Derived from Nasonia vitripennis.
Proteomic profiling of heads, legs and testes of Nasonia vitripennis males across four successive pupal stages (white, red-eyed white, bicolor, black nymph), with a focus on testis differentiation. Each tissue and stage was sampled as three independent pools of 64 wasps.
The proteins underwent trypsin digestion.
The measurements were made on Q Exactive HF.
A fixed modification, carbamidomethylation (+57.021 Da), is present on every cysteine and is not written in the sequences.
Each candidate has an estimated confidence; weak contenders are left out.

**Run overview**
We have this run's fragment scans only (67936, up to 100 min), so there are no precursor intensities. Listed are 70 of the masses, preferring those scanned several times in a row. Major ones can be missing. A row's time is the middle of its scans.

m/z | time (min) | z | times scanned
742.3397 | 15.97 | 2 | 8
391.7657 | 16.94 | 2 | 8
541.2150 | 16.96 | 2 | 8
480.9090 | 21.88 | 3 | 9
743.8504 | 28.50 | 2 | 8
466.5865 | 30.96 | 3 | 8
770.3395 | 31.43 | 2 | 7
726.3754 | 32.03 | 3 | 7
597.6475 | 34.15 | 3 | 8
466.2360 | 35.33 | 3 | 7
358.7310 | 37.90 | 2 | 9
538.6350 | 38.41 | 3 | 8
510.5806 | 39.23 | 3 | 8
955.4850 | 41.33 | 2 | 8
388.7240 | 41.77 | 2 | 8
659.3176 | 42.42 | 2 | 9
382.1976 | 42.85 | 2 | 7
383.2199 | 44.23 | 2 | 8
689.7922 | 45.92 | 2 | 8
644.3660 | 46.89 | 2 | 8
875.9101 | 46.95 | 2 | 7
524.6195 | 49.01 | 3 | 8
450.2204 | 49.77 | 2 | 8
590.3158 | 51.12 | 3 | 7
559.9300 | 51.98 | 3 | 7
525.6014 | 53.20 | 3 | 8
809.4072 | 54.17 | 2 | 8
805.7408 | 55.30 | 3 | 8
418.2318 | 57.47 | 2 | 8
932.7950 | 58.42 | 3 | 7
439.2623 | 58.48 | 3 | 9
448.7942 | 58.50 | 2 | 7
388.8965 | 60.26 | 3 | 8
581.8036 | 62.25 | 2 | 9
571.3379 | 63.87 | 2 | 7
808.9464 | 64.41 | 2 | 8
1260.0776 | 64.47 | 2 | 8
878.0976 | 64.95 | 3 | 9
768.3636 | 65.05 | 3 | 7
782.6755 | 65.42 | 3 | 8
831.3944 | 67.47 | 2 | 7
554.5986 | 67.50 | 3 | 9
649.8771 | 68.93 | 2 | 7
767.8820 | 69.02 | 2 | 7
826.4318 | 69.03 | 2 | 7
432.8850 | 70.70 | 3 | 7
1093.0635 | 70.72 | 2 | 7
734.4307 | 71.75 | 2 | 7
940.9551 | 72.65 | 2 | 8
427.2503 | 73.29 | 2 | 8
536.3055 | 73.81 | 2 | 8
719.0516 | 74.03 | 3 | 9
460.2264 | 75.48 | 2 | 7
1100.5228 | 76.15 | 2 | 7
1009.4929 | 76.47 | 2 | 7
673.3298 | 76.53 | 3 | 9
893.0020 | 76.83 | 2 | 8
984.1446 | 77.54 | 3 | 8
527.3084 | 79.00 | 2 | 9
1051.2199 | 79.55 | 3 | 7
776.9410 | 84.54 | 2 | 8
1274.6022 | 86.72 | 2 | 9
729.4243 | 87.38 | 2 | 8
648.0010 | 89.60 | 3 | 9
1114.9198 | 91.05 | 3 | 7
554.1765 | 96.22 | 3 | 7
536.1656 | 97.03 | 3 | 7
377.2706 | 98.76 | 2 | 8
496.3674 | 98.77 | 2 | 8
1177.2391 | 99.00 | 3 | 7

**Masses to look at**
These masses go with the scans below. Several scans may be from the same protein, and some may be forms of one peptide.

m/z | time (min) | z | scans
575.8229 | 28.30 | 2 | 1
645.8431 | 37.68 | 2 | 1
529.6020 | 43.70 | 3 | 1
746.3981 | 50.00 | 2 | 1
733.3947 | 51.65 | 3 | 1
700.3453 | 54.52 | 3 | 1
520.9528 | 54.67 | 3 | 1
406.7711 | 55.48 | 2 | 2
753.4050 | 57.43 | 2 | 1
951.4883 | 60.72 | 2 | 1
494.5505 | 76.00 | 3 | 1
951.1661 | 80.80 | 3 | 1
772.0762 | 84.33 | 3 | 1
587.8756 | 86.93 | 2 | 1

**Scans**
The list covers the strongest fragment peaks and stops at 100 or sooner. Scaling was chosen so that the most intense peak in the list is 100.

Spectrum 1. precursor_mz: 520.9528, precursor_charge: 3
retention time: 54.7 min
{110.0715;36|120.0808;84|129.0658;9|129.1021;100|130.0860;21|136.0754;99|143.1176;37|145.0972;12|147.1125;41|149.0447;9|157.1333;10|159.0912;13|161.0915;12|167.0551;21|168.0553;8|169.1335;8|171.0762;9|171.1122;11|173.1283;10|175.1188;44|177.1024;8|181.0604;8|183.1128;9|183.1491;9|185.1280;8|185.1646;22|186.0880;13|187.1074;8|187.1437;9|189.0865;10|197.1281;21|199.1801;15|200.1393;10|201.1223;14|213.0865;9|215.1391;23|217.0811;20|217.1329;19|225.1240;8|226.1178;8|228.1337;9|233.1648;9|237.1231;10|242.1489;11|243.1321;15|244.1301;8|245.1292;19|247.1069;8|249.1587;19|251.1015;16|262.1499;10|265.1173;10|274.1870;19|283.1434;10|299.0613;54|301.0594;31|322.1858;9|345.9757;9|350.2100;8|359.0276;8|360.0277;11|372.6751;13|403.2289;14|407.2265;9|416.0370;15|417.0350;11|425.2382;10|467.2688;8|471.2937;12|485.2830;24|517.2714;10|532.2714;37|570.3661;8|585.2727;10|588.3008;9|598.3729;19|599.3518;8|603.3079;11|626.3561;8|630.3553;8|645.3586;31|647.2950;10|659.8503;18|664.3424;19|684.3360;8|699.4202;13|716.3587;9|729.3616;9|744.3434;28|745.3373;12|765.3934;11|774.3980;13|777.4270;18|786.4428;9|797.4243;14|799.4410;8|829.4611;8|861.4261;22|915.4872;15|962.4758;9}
Proposed peptide: none found
Part of the spectrum fits: PVDLYQVPGSAPCR/3 at m/z 520.26, with 175.1188 (y(1)); 197.1281 (b(2)); 425.2382 (b(4)); 588.3008 (b(5)); 647.2950 (y(6)); 716.3587 (b(6)); 744.3434 (y(7))

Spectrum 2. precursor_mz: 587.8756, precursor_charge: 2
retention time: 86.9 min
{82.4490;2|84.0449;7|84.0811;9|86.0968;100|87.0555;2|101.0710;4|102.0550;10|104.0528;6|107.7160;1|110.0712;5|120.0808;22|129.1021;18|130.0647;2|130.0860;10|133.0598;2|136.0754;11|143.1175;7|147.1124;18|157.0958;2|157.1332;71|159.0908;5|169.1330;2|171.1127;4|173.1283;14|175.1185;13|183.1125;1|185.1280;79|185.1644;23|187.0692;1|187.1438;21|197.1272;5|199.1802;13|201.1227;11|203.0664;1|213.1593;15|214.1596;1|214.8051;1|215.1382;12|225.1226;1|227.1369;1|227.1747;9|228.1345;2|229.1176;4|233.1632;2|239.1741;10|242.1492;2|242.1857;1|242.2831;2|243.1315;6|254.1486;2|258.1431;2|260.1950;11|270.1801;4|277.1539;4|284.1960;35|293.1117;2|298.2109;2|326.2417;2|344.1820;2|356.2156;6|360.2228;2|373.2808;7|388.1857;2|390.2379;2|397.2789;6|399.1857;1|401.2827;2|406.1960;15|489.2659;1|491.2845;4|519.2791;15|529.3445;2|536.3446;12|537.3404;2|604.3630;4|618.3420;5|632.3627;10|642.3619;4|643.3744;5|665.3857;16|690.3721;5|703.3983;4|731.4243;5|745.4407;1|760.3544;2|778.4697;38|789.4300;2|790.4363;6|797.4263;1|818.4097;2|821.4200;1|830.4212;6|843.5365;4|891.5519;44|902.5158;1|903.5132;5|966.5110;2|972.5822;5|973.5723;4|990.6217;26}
Proposed peptide: ALVLLEYLIK
Match confidence: 99%
Protein: ENTH domain-containing protein (A0A7M7J1J8)
Fragment matches: 84.0449 (immonium E-H2O); 84.0811 (immonium K-NH3); 86.0968 (immonium L/I); 102.0550 (immonium E); 129.1021 (y(1)-H2O); 130.0860 (y(1)-NH3); 136.0754 (immonium Y); 147.1124 (y(1)); 157.1332 (a(2)); 185.1280 (b(2)); 185.1644 (LV-CO internal); 199.1802 (LL-CO internal); 213.1593 (LV internal); 215.1382 (LE-CO internal); 225.1226 (LE-H2O internal); 227.1747 (LL internal); 242.1857 (y(2)-H2O); 243.1315 (LE internal); 260.1950 (y(2)); 277.1539 (YL internal); 284.1960 (b(3)); 293.1117 (EY internal); 326.2417 (LVL internal); 356.2156 (LLE internal); 373.2808 (y(3)); 388.1857 (LEY-H2O internal); 390.2379 (YLI internal); 397.2789 (b(4)); 406.1960 (LEY internal); 519.2791 (LLEY internal); 536.3446 (y(4)); 665.3857 (y(5)); 778.4697 (y(6)); 891.5519 (y(7)); 990.6217 (y(8))

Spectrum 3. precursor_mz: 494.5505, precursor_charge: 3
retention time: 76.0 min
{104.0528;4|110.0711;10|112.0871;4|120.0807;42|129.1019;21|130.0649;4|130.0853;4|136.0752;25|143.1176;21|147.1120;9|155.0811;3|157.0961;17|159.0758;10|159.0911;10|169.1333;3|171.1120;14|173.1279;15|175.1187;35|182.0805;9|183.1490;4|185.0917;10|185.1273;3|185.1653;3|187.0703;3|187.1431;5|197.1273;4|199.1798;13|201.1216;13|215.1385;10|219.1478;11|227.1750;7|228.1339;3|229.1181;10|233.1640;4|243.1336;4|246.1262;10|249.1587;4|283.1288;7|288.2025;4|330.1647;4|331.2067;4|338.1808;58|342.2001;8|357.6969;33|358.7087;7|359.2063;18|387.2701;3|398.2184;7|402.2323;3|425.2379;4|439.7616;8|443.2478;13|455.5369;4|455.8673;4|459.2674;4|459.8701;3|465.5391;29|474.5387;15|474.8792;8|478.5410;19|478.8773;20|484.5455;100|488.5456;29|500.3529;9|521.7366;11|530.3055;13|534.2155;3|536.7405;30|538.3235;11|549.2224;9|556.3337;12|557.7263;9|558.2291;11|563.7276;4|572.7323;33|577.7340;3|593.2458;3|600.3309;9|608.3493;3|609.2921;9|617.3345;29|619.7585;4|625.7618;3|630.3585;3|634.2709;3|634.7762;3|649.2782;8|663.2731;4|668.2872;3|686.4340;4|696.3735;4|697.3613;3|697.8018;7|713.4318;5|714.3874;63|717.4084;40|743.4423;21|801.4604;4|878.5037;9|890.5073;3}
Proposed peptide: unidentified

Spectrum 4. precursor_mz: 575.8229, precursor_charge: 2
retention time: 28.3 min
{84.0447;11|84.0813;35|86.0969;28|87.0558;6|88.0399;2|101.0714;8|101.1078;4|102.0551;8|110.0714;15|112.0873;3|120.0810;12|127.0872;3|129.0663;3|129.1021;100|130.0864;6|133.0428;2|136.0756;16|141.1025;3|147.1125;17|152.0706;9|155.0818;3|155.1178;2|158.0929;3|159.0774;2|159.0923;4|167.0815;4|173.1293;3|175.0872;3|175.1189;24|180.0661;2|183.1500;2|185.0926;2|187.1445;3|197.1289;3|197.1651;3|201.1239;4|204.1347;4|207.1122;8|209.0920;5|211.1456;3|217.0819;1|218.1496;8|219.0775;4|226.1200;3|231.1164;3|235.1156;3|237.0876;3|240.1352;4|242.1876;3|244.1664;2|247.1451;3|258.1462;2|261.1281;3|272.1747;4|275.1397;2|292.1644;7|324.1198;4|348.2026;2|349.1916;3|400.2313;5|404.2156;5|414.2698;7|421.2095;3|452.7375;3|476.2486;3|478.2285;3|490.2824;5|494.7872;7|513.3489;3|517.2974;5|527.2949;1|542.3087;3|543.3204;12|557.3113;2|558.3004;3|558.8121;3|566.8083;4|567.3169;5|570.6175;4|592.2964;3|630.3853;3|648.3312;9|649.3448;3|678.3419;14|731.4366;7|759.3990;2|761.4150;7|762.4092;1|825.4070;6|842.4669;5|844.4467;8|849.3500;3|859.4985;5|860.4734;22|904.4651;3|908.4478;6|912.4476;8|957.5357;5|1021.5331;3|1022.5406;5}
Proposed peptide: KLM[Oxidation]IAVTSDR with an M+1 precursor
Match confidence: 75%
Protein: ATP synthase subunit gamma (100115633, A0A7M6UG97), if the peptide is right
Fragment matches: 84.0813 (immonium K-NH3); 86.0969 (immonium L/I); 88.0399 (immonium D); 101.1078 (a(1)); 112.0873 (immonium R-NH3); 158.0929 (y(1)-NH3); 175.1189 (y(1)); 242.1876 (b(2)); 478.2285 (y(4)); 543.3204 (precursor-CH4SO^2+); 566.8083 (precursor-NH3^2+); 648.3312 (y(6)); 761.4150 (y(7)); 844.4467 (y(8)-CH4SO); 908.4478 (y(8)); 957.5357 (y(9)-CH4SO); 1021.5331 (y(9)); 1022.5406 (y(9) isotope)
Apparently also in the isolation window: YKETLLGEAK/2 at m/z 576.32, with 147.1125 (y(1)); 218.1496 (y(2)); 292.1644 (b(2)); 404.2156 (y(4)); 421.2095 (b(3)); 517.2974 (y(5)); 630.3853 (y(6)); 860.4734 (y(8))

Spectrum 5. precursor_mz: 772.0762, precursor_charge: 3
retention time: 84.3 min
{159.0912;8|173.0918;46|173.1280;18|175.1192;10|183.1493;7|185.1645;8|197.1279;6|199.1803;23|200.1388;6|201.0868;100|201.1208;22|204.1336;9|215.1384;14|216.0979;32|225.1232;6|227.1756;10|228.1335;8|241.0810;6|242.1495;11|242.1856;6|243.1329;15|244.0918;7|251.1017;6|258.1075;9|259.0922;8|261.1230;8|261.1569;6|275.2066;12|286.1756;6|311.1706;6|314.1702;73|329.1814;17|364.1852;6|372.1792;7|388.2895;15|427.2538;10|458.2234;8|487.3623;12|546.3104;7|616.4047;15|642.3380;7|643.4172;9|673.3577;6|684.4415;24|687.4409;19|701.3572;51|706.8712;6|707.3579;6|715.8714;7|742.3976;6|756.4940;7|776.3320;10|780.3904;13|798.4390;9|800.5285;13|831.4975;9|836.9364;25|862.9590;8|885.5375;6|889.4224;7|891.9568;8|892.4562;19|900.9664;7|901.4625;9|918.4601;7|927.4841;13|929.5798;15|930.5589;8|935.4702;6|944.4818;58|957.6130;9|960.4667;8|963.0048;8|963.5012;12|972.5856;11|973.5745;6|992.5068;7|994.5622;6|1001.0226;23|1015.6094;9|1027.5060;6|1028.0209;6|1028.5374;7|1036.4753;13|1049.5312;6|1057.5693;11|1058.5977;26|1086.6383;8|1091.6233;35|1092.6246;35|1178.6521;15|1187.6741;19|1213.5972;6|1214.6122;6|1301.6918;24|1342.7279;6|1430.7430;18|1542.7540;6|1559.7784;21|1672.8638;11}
Proposed peptide: AELLSQLEENEEELAEVLKK
Match confidence: 99%
Protein: Unconventional myosin-XVIIIa (A0A7M7H9C7)
Fragment matches: 173.0918 (a(2)); 199.1803 (LL-CO internal); 201.0868 (b(2)); 215.1384 (EL-CO internal); 216.0979 (SQ internal); 225.1232 (EL-H2O internal); 227.1756 (LL internal); 241.0810 (EE-H2O internal); 242.1495 (QL internal); 242.1856 (LK internal); 243.1329 (EL internal); 244.0918 (EN internal); 259.0922 (EE internal); 275.2066 (y(2)); 286.1756 (a(3)); 311.1706 (LSQ-H2O internal); 314.1702 (b(3)); 329.1814 (LSQ internal); 372.1792 (LEE internal); 388.2895 (y(3)); 427.2538 (b(4)); 458.2234 (SQLE internal); 487.3623 (y(4)); 616.4047 (y(5)); 642.3380 (b(6)); 687.4409 (y(6)); 706.8712 (y(12)-H2O^2+); 707.3579 (y(12)-NH3^2+); 715.8714 (y(12)^2+); 780.3904 (y(13)^2+); 800.5285 (y(7)); 836.9364 (y(14)^2+); 891.9568 (y(15)-H2O^2+); 892.4562 (y(15)-NH3^2+); 900.9664 (y(15)^2+); 901.4625 (y(15)^2+ isotope); 929.5798 (y(8)); 935.4702 (y(16)-H2O^2+); 944.4818 (y(16)^2+); 992.5068 (y(17)-NH3^2+); 1001.0226 (y(17)^2+); 1057.5693 (y(18)^2+); 1058.5977 (y(9)); 1187.6741 (y(10)); 1301.6918 (y(11)); 1430.7430 (y(12)); 1542.7540 (y(13)-NH3); 1559.7784 (y(13)); 1672.8638 (y(14))

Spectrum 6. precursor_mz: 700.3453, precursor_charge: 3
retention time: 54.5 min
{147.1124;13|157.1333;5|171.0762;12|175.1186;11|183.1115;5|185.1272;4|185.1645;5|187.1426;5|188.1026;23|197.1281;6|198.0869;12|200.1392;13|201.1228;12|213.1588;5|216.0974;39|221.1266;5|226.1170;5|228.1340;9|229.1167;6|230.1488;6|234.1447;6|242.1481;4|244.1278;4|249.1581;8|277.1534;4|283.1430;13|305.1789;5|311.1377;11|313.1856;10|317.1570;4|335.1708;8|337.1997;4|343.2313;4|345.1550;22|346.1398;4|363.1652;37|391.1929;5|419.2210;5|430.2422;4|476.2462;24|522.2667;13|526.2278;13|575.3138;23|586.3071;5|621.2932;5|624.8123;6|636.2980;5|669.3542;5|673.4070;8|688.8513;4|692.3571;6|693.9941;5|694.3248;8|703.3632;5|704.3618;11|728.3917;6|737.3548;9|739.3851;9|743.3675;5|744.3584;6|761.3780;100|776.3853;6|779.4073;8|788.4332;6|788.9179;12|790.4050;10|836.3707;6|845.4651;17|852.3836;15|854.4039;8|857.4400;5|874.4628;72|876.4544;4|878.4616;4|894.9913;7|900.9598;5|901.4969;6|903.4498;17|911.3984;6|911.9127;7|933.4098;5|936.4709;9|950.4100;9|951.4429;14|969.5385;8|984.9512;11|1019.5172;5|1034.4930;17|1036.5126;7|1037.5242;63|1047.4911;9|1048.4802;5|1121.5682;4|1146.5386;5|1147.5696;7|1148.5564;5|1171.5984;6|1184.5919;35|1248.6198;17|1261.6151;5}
Proposed peptide: KFDSETQNLMDDLRQEK with an M+2 precursor
Match confidence: 85%
Protein: Unconventional myosin-XVIIIa (A0A7M7H9C7)
Fragment matches: 147.1124 (y(1)); 337.1997 (y(5)^2+); 391.1929 (b(3)); 673.4070 (y(5)); 693.9941 (precursor-NH3^3+); 694.3248 (precursor-NH3^3+ isotope); 737.3548 (y(12)-NH3^2+); 788.4332 (y(6)); 836.3707 (b(7)); 903.4498 (y(7)); 933.4098 (b(8)-NH3); 950.4100 (b(8)); 984.9512 (y(16)^2+); 1034.4930 (y(8)); 1147.5696 (y(9)); 1261.6151 (y(10))

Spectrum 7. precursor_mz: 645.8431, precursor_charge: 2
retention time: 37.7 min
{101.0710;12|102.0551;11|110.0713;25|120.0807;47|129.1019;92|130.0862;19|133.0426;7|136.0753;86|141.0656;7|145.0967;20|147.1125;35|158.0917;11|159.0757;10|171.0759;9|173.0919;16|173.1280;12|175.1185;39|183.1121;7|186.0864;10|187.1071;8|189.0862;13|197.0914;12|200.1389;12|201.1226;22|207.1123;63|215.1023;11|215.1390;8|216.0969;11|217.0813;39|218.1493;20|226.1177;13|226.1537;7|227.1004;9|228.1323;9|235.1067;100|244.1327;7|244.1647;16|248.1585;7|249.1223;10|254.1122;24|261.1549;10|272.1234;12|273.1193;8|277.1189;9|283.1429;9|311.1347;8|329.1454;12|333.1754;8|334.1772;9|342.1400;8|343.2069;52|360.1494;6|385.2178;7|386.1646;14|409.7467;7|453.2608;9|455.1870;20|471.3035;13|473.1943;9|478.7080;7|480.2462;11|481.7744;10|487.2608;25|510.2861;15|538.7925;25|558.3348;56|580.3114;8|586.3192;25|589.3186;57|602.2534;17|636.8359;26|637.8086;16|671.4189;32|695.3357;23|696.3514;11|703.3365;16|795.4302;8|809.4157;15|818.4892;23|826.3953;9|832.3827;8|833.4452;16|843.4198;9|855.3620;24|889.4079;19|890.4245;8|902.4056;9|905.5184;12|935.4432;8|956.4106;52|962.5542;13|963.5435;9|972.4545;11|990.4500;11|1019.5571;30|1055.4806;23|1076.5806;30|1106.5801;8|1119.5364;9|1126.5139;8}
Proposed peptide: [Acetyl]-ATGGGSFISKPAR
Match confidence: 99%
Protein: SHC-transforming protein 1 (A0A7M7G366)
Fragment matches: 120.0807 (immonium F); 158.0917 (y(1)-NH3); 175.1185 (y(1)); 187.1071 (a(2)); 197.0914 (b(2)-H2O); 215.1023 (b(2)); 216.0969 (TGG internal); 244.1327 (a(3)); 254.1122 (b(3)-H2O); 272.1234 (b(3)); 273.1193 (TGGG internal); 311.1347 (b(4)-H2O); 329.1454 (b(4)); 343.2069 (y(3)); 386.1646 (b(5)); 409.7467 (y(7)^2+); 453.2608 (y(8)^2+); 455.1870 (b(6)-H2O); 471.3035 (y(4)); 473.1943 (b(6)); 481.7744 (y(9)^2+); 510.2861 (y(10)^2+); 538.7925 (y(11)^2+); 558.3348 (y(5)); 580.3114 (y(12)-H2O^2+); 589.3186 (y(12)^2+); 602.2534 (b(7)-H2O); 636.8359 (precursor-H2O^2+); 671.4189 (y(6)); 818.4892 (y(7)); 905.5184 (y(8)); 1019.5571 (y(10)); 1076.5806 (y(11))
Apparently also in the isolation window: GFKVDNSSLTGESEPQSR/3 at m/z 646.65, with 487.2608 (y(4)); 703.3365 (y(6)); 832.3827 (y(7)); 990.4500 (y(9))

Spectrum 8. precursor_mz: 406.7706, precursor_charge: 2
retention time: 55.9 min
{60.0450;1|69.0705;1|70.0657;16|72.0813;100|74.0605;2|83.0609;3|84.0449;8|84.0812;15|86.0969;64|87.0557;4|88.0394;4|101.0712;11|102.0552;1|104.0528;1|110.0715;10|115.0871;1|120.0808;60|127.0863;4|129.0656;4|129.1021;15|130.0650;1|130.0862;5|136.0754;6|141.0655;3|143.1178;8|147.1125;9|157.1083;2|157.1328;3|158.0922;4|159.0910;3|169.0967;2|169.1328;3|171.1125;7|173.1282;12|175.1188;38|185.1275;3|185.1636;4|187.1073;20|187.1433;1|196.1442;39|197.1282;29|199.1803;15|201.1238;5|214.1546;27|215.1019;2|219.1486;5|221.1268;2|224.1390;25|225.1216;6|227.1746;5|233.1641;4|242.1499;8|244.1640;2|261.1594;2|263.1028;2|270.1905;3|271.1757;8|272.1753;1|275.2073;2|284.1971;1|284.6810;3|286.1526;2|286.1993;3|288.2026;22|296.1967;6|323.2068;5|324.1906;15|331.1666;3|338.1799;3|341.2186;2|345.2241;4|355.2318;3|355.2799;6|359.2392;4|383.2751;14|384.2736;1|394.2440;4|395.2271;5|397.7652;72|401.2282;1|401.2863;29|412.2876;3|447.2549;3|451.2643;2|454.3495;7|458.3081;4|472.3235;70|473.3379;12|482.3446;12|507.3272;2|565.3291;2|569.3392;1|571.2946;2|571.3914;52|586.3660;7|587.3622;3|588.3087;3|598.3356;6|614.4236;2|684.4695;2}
Proposed peptide: QLVALLR
Match confidence: 95%
Protein: ENTH domain-containing protein (A0A7M7J1J8)
Fragment matches: 72.0813 (immonium V); 84.0449 (immonium Q-NH3); 86.0969 (immonium L/I); 101.0712 (a(1)); 143.1178 (VA-CO internal); 157.1083 (y(1)-H2O); 157.1328 (AL-CO internal); 158.0922 (y(1)-NH3); 171.1125 (VA internal); 175.1188 (y(1)); 185.1275 (AL internal); 199.1803 (LL-CO internal); 214.1546 (a(2)); 224.1390 (b(2)-H2O); 225.1216 (b(2)-NH3); 227.1746 (LL internal); 242.1499 (b(2)); 270.1905 (y(2)-H2O); 271.1757 (y(2)-NH3); 284.1971 (LVA internal); 286.1993 (y(5)^2+); 288.2026 (y(2)); 323.2068 (b(3)-H2O); 324.1906 (b(3)-NH3); 341.2186 (b(3)); 383.2751 (y(3)-H2O); 394.2440 (b(4)-H2O); 395.2271 (b(4)-NH3); 397.7652 (precursor-H2O^2+); 401.2863 (y(3)); 472.3235 (y(4)); 507.3272 (b(5)-H2O); 571.3914 (y(5)); 684.4695 (y(6))

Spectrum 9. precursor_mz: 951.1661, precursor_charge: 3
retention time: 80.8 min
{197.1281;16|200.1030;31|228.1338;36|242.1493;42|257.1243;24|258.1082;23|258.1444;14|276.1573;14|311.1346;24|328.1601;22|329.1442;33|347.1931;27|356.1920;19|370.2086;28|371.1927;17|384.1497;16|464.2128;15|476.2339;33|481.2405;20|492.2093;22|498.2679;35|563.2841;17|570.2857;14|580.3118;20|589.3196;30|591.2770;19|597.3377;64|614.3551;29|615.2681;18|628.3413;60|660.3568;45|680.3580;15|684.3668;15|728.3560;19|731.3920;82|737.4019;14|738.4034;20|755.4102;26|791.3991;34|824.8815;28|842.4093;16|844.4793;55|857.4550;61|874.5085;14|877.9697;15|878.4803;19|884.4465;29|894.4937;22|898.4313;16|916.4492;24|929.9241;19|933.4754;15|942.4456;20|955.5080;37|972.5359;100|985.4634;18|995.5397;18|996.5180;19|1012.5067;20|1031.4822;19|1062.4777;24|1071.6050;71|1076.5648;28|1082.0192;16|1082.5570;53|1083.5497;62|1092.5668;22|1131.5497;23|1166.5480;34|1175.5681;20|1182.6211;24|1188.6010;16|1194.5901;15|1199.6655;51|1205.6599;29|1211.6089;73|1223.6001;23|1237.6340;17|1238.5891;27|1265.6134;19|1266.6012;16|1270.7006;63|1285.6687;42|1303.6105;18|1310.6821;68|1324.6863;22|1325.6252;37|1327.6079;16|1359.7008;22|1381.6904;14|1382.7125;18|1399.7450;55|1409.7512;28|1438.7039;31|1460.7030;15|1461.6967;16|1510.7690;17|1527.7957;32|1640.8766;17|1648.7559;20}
Proposed peptide: AAVQQVSAEQAQLQEAQVQIAALEAEK
Match confidence: 99%
Protein: Unconventional myosin-XVIIIa (A0A7M7H9C7)
Fragment matches: 200.1030 (QA internal); 228.1338 (VQ internal); 242.1493 (b(3)); 257.1243 (QQ internal); 258.1082 (EQ internal); 258.1444 (y(2)-H2O); 276.1573 (y(2)); 311.1346 (AEQ-H2O internal); 328.1601 (QAQ internal); 329.1442 (AEQ internal); 347.1931 (y(3)); 356.1920 (VQQ internal); 370.2086 (b(4)); 371.1927 (LQE internal); 476.2339 (y(4)); 481.2405 (b(5)-NH3); 498.2679 (b(5)); 580.3118 (b(6)-NH3); 589.3196 (y(5)); 597.3377 (b(6)); 660.3568 (y(6)); 684.3668 (b(7)); 731.3920 (y(7)); 737.4019 (b(8)-H2O); 755.4102 (b(8)); 844.4793 (y(8)); 884.4465 (b(9)); 955.5080 (y(9)-NH3); 972.5359 (y(9)); 1012.5067 (b(10)); 1071.6050 (y(10)); 1083.5497 (b(11)); 1199.6655 (y(11)); 1211.6089 (b(12)); 1270.7006 (y(12)); 1324.6863 (b(13)); 1382.7125 (y(13)-NH3); 1399.7450 (y(13)); 1510.7690 (y(14)-NH3); 1527.7957 (y(14)); 1640.8766 (y(15))

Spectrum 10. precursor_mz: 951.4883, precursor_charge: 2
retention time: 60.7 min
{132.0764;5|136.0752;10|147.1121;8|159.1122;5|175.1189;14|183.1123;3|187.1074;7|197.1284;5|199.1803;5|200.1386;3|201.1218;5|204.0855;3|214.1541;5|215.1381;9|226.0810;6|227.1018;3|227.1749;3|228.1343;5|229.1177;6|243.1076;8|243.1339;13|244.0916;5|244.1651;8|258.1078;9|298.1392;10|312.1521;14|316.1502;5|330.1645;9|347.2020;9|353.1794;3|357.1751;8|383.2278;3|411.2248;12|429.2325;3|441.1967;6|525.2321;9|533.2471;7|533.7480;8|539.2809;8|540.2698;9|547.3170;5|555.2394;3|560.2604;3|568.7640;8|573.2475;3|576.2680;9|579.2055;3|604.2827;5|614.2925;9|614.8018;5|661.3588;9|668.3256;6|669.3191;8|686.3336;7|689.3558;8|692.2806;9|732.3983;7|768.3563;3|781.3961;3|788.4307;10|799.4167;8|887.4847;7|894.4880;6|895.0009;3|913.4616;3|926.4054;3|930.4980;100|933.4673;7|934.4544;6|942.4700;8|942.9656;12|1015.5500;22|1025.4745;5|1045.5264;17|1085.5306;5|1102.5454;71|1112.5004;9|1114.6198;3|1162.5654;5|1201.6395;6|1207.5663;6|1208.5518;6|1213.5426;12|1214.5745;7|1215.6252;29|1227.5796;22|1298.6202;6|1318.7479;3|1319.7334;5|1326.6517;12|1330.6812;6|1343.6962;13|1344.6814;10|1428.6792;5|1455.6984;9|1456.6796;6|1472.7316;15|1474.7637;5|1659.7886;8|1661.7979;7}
Proposed peptide: LESVEQLGDPTANSLATR with an M+1 precursor
Match confidence: 99%
Protein: Unconventional myosin-XVIIIa (A0A7M7H9C7)
Fragment matches: 159.1122 (SV-CO internal); 175.1189 (y(1)); 183.1123 (SL-H2O internal); 187.1074 (SV internal); 201.1218 (SL internal); 215.1381 (a(2)); 229.1177 (VE internal); 243.1339 (b(2)); 258.1078 (EQ internal); 298.1392 (ESV-H2O internal); 312.1521 (b(3)-H2O); 316.1502 (ESV internal); 330.1645 (b(3)); 347.2020 (y(3)); 357.1751 (VEQ internal); 411.2248 (b(4)-H2O); 429.2325 (b(4)); 540.2698 (b(5)-H2O); 547.3170 (y(5)); 661.3588 (y(6)); 668.3256 (b(6)-H2O); 686.3336 (b(6)); 732.3983 (y(7)); 799.4167 (b(7)); 913.4616 (y(9)-NH3); 930.4980 (y(9)); 942.4700 (precursor-NH3^2+); 942.9656 (precursor-NH3^2+ isotope); 1045.5264 (y(10)); 1085.5306 (y(11)-NH3); 1102.5454 (y(11)); 1215.6252 (y(12)); 1326.6517 (y(13)-NH3); 1343.6962 (y(13)); 1455.6984 (y(14)-NH3); 1472.7316 (y(14))

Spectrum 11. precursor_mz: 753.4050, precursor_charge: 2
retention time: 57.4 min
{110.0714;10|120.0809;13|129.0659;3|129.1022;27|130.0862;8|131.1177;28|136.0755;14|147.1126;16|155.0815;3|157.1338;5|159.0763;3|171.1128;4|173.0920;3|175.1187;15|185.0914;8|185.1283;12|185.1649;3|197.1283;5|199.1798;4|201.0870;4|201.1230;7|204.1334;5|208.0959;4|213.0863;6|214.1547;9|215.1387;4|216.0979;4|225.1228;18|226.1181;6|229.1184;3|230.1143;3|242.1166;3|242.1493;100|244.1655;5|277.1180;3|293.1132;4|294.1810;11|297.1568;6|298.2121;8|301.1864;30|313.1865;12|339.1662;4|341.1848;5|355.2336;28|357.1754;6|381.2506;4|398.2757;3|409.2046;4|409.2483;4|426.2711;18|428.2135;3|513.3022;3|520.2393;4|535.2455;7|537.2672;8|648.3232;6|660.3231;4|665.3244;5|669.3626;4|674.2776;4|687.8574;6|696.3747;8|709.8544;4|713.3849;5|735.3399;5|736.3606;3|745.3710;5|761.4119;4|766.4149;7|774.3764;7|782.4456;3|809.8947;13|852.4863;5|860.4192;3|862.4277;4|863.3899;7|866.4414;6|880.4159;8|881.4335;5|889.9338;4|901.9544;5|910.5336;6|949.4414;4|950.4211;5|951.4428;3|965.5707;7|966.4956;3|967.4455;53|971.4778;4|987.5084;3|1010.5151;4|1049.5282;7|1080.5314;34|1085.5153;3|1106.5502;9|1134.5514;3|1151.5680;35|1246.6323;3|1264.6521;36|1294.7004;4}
Proposed peptide: LQLALSQSQQDFK
Match confidence: 99%
Protein: ENTH domain-containing protein (A0A7M7J1J8)
Fragment matches: 120.0809 (immonium F); 129.1022 (y(1)-H2O); 130.0862 (y(1)-NH3); 147.1126 (y(1)); 157.1338 (LA-CO internal); 185.1283 (LA internal); 201.1230 (LS internal); 214.1547 (a(2)); 216.0979 (SQ internal); 225.1228 (b(2)-NH3); 242.1493 (b(2)); 294.1810 (y(2)); 298.2121 (LAL internal); 313.1865 (QLA internal); 355.2336 (b(3)); 398.2757 (a(4)); 409.2046 (y(3)); 409.2483 (b(4)-NH3); 426.2711 (b(4)); 520.2393 (y(4)-NH3); 537.2672 (y(4)); 665.3244 (y(5)); 687.8574 (y(12)-H2O^2+); 863.3899 (y(7)-NH3); 880.4159 (y(7)); 949.4414 (y(8)-H2O); 950.4211 (y(8)-NH3); 967.4455 (y(8)); 1080.5314 (y(9)); 1134.5514 (y(10)-NH3); 1151.5680 (y(10)); 1246.6323 (y(11)-H2O); 1264.6521 (y(11))
Apparently also in the isolation window: ATTGAGPGEPFFVEK/2 at m/z 754.38, with 173.0920 (b(2)); 669.3626 (y(5)); 766.4149 (y(6)); 1049.5282 (y(9)); 1106.5502 (y(10))

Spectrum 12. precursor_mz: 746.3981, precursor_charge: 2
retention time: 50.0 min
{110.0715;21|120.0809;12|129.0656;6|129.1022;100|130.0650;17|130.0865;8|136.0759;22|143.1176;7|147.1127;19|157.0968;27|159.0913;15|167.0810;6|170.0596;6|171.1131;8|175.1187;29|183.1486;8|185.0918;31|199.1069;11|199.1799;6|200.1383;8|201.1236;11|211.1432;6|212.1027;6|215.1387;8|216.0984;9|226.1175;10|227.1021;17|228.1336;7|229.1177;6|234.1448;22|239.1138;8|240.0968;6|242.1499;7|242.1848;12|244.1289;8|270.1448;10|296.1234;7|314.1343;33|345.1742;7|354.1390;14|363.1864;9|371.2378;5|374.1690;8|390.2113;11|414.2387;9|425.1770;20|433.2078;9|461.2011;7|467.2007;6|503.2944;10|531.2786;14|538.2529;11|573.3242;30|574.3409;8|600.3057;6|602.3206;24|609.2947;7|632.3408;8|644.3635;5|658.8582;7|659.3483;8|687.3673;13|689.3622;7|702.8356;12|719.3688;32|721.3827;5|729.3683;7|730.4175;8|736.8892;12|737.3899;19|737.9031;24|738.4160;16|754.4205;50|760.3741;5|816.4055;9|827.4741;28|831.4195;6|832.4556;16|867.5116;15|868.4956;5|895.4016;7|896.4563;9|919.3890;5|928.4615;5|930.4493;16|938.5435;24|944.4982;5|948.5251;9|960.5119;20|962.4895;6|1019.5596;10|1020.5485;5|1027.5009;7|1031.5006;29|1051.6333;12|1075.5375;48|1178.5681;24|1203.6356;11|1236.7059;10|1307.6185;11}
Proposed peptide: SSLKDQLSELSQR with an M+1 precursor
Match confidence: 99%
Protein: Unconventional myosin-XVIIIa (A0A7M7H9C7)
Fragment matches: 175.1187 (y(1)); 270.1448 (b(3)-H2O); 390.2113 (y(3)); 503.2944 (y(4)); 531.2786 (b(5)); 602.3206 (y(10)^2+); 632.3408 (y(5)); 658.8582 (y(11)^2+); 719.3688 (y(6)); 736.8892 (precursor-H2O^2+); 737.3899 (precursor-NH3^2+); 832.4556 (y(7)); 960.5119 (y(8)); 1075.5375 (y(9)); 1203.6356 (y(10))

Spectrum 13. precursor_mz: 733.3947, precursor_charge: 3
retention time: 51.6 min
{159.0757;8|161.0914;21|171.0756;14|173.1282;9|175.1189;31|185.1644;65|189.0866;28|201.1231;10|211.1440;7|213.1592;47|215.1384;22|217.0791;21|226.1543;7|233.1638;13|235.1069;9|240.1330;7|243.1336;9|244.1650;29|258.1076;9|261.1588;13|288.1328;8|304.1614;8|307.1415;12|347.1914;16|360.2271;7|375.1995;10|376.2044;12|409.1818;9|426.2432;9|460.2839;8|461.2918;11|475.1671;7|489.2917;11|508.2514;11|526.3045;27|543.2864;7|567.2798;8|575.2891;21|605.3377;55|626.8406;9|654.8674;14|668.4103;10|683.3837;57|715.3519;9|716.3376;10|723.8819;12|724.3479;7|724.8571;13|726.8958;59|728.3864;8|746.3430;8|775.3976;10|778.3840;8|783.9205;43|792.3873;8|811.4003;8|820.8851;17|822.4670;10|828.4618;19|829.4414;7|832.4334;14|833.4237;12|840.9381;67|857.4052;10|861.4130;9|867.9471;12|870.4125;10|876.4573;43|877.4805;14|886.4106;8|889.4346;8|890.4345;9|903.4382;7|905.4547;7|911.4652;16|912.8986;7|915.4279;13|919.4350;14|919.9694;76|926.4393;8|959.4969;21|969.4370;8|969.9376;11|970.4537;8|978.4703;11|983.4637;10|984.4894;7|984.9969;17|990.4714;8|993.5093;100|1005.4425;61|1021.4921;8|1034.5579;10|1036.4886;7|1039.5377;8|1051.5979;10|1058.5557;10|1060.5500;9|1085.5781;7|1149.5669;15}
Proposed peptide: LVFSANNSGVGTPSTPRPGALR
Match confidence: 99%
Protein: Unconventional myosin-XVIIIa (A0A7M7H9C7)
Fragment matches: 159.0757 (SA internal); 161.0914 (ST-CO internal); 171.0756 (ST-H2O internal); 175.1189 (y(1)); 185.1644 (a(2)); 189.0866 (ST internal); 213.1592 (b(2)); 235.1069 (FS internal); 360.2271 (b(3)); 526.3045 (y(10)^2+); 605.3377 (y(12)^2+); 654.8674 (y(13)^2+); 683.3837 (y(14)^2+); 726.8958 (y(15)^2+); 775.3976 (y(16)-NH3^2+); 783.9205 (y(16)^2+); 832.4334 (y(17)-NH3^2+); 833.4237 (b(8)); 840.9381 (y(17)^2+); 867.9471 (y(18)-NH3^2+); 876.4573 (y(18)^2+); 890.4345 (b(9)); 911.4652 (b(19)-H2O^2+); 919.9694 (y(19)^2+); 984.9969 (y(20)-NH3^2+); 993.5093 (y(20)^2+); 1034.5579 (y(10)-NH3); 1051.5979 (y(10))

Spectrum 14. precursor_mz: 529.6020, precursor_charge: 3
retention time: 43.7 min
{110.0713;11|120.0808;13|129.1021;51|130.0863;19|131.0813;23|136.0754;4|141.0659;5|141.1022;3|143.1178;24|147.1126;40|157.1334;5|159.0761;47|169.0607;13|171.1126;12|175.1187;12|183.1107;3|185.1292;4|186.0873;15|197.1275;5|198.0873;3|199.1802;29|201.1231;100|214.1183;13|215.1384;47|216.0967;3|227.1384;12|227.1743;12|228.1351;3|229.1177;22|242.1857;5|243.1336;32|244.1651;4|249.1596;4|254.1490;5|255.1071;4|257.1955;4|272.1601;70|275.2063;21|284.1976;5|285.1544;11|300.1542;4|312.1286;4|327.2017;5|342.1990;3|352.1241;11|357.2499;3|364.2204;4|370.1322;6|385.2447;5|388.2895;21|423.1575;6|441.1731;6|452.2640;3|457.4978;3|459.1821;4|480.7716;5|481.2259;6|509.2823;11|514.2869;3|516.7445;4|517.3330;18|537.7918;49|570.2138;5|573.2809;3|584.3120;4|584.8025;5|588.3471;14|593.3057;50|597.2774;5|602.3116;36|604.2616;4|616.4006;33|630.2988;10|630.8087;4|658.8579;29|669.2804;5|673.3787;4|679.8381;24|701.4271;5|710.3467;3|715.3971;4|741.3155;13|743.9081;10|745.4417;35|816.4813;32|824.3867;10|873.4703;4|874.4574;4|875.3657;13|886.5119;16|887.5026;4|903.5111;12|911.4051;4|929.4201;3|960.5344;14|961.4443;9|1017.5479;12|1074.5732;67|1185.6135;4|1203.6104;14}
Proposed peptide: DIVNLAHNYSNAQK
Match confidence: 99%
Protein: ENTH domain-containing protein (A0A7M7J1J8)
Fragment matches: 110.0713 (immonium H); 129.1021 (y(1)-H2O); 130.0863 (y(1)-NH3); 136.0754 (immonium Y); 147.1126 (y(1)); 201.1231 (a(2)); 229.1177 (b(2)); 481.2259 (y(8)^2+); 516.7445 (y(9)^2+); 573.2809 (y(10)^2+); 630.2988 (y(11)^2+); 679.8381 (y(12)^2+); 710.3467 (y(6)); 824.3867 (y(7)); 961.4443 (y(8))
Apparently also in the isolation window: TGLLEGGGSAEVELKK/3 at m/z 529.96, with 159.0761 (b(2)); 272.1601 (b(3)); 275.2063 (y(2)); 385.2447 (b(4)); 388.2895 (y(3)); 514.2869 (b(5)); 517.3330 (y(4)); 616.4006 (y(5)); 745.4417 (y(6)); 816.4813 (y(7)); 903.5111 (y(8)); 960.5344 (y(9)); 1017.5479 (y(10)); 1074.5732 (y(11)); 1203.6104 (y(12))

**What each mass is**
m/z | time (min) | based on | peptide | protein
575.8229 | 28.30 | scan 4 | KLM[Oxidation]IAVTSDR with an M+1 precursor (uncertain) | ATP synthase subunit gamma (A0A7M6UG97), if the peptide is right
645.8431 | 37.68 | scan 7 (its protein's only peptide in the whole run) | [Acetyl]-ATGGGSFISKPAR | SHC-transforming protein 1 (A0A7M7G366) (rests on one peptide)
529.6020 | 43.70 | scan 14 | DIVNLAHNYSNAQK | ENTH domain-containing protein (A0A7M7J1J8)
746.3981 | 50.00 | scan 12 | SSLKDQLSELSQR with an M+1 precursor | Unconventional myosin-XVIIIa (A0A7M7H9C7)
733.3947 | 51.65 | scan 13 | LVFSANNSGVGTPSTPRPGALR | Unconventional myosin-XVIIIa (A0A7M7H9C7)
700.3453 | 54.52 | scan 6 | KFDSETQNLMDDLRQEK with an M+2 precursor | Unconventional myosin-XVIIIa (A0A7M7H9C7)
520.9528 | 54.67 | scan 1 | unlabelled | -
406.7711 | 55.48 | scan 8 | QLVALLR | ENTH domain-containing protein (A0A7M7J1J8)
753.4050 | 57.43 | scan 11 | LQLALSQSQQDFK | ENTH domain-containing protein (A0A7M7J1J8)
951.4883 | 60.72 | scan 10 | LESVEQLGDPTANSLATR with an M+1 precursor | Unconventional myosin-XVIIIa (A0A7M7H9C7)
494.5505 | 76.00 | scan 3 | unlabelled | -
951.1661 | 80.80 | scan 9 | AAVQQVSAEQAQLQEAQVQIAALEAEK | Unconventional myosin-XVIIIa (A0A7M7H9C7)
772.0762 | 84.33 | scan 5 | AELLSQLEENEEELAEVLKK | Unconventional myosin-XVIIIa (A0A7M7H9C7)
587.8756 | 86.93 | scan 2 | ALVLLEYLIK | ENTH domain-containing protein (A0A7M7J1J8)

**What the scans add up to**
- Scans 2, 8, 11 and 14: 4 peptides of ENTH domain-containing protein (A0A7M7J1J8). These scans cover residues 24-37, 92-101, 143-149 and 247-259 of its 561 residues.
- Scans 5, 6, 9, 10, 12 and 13: 6 peptides of Unconventional myosin-XVIIIa (A0A7M7H9C7). These scans cover residues 815-836, 1554-1570, 1836-1855 and 1858-1915 of its 2053 residues.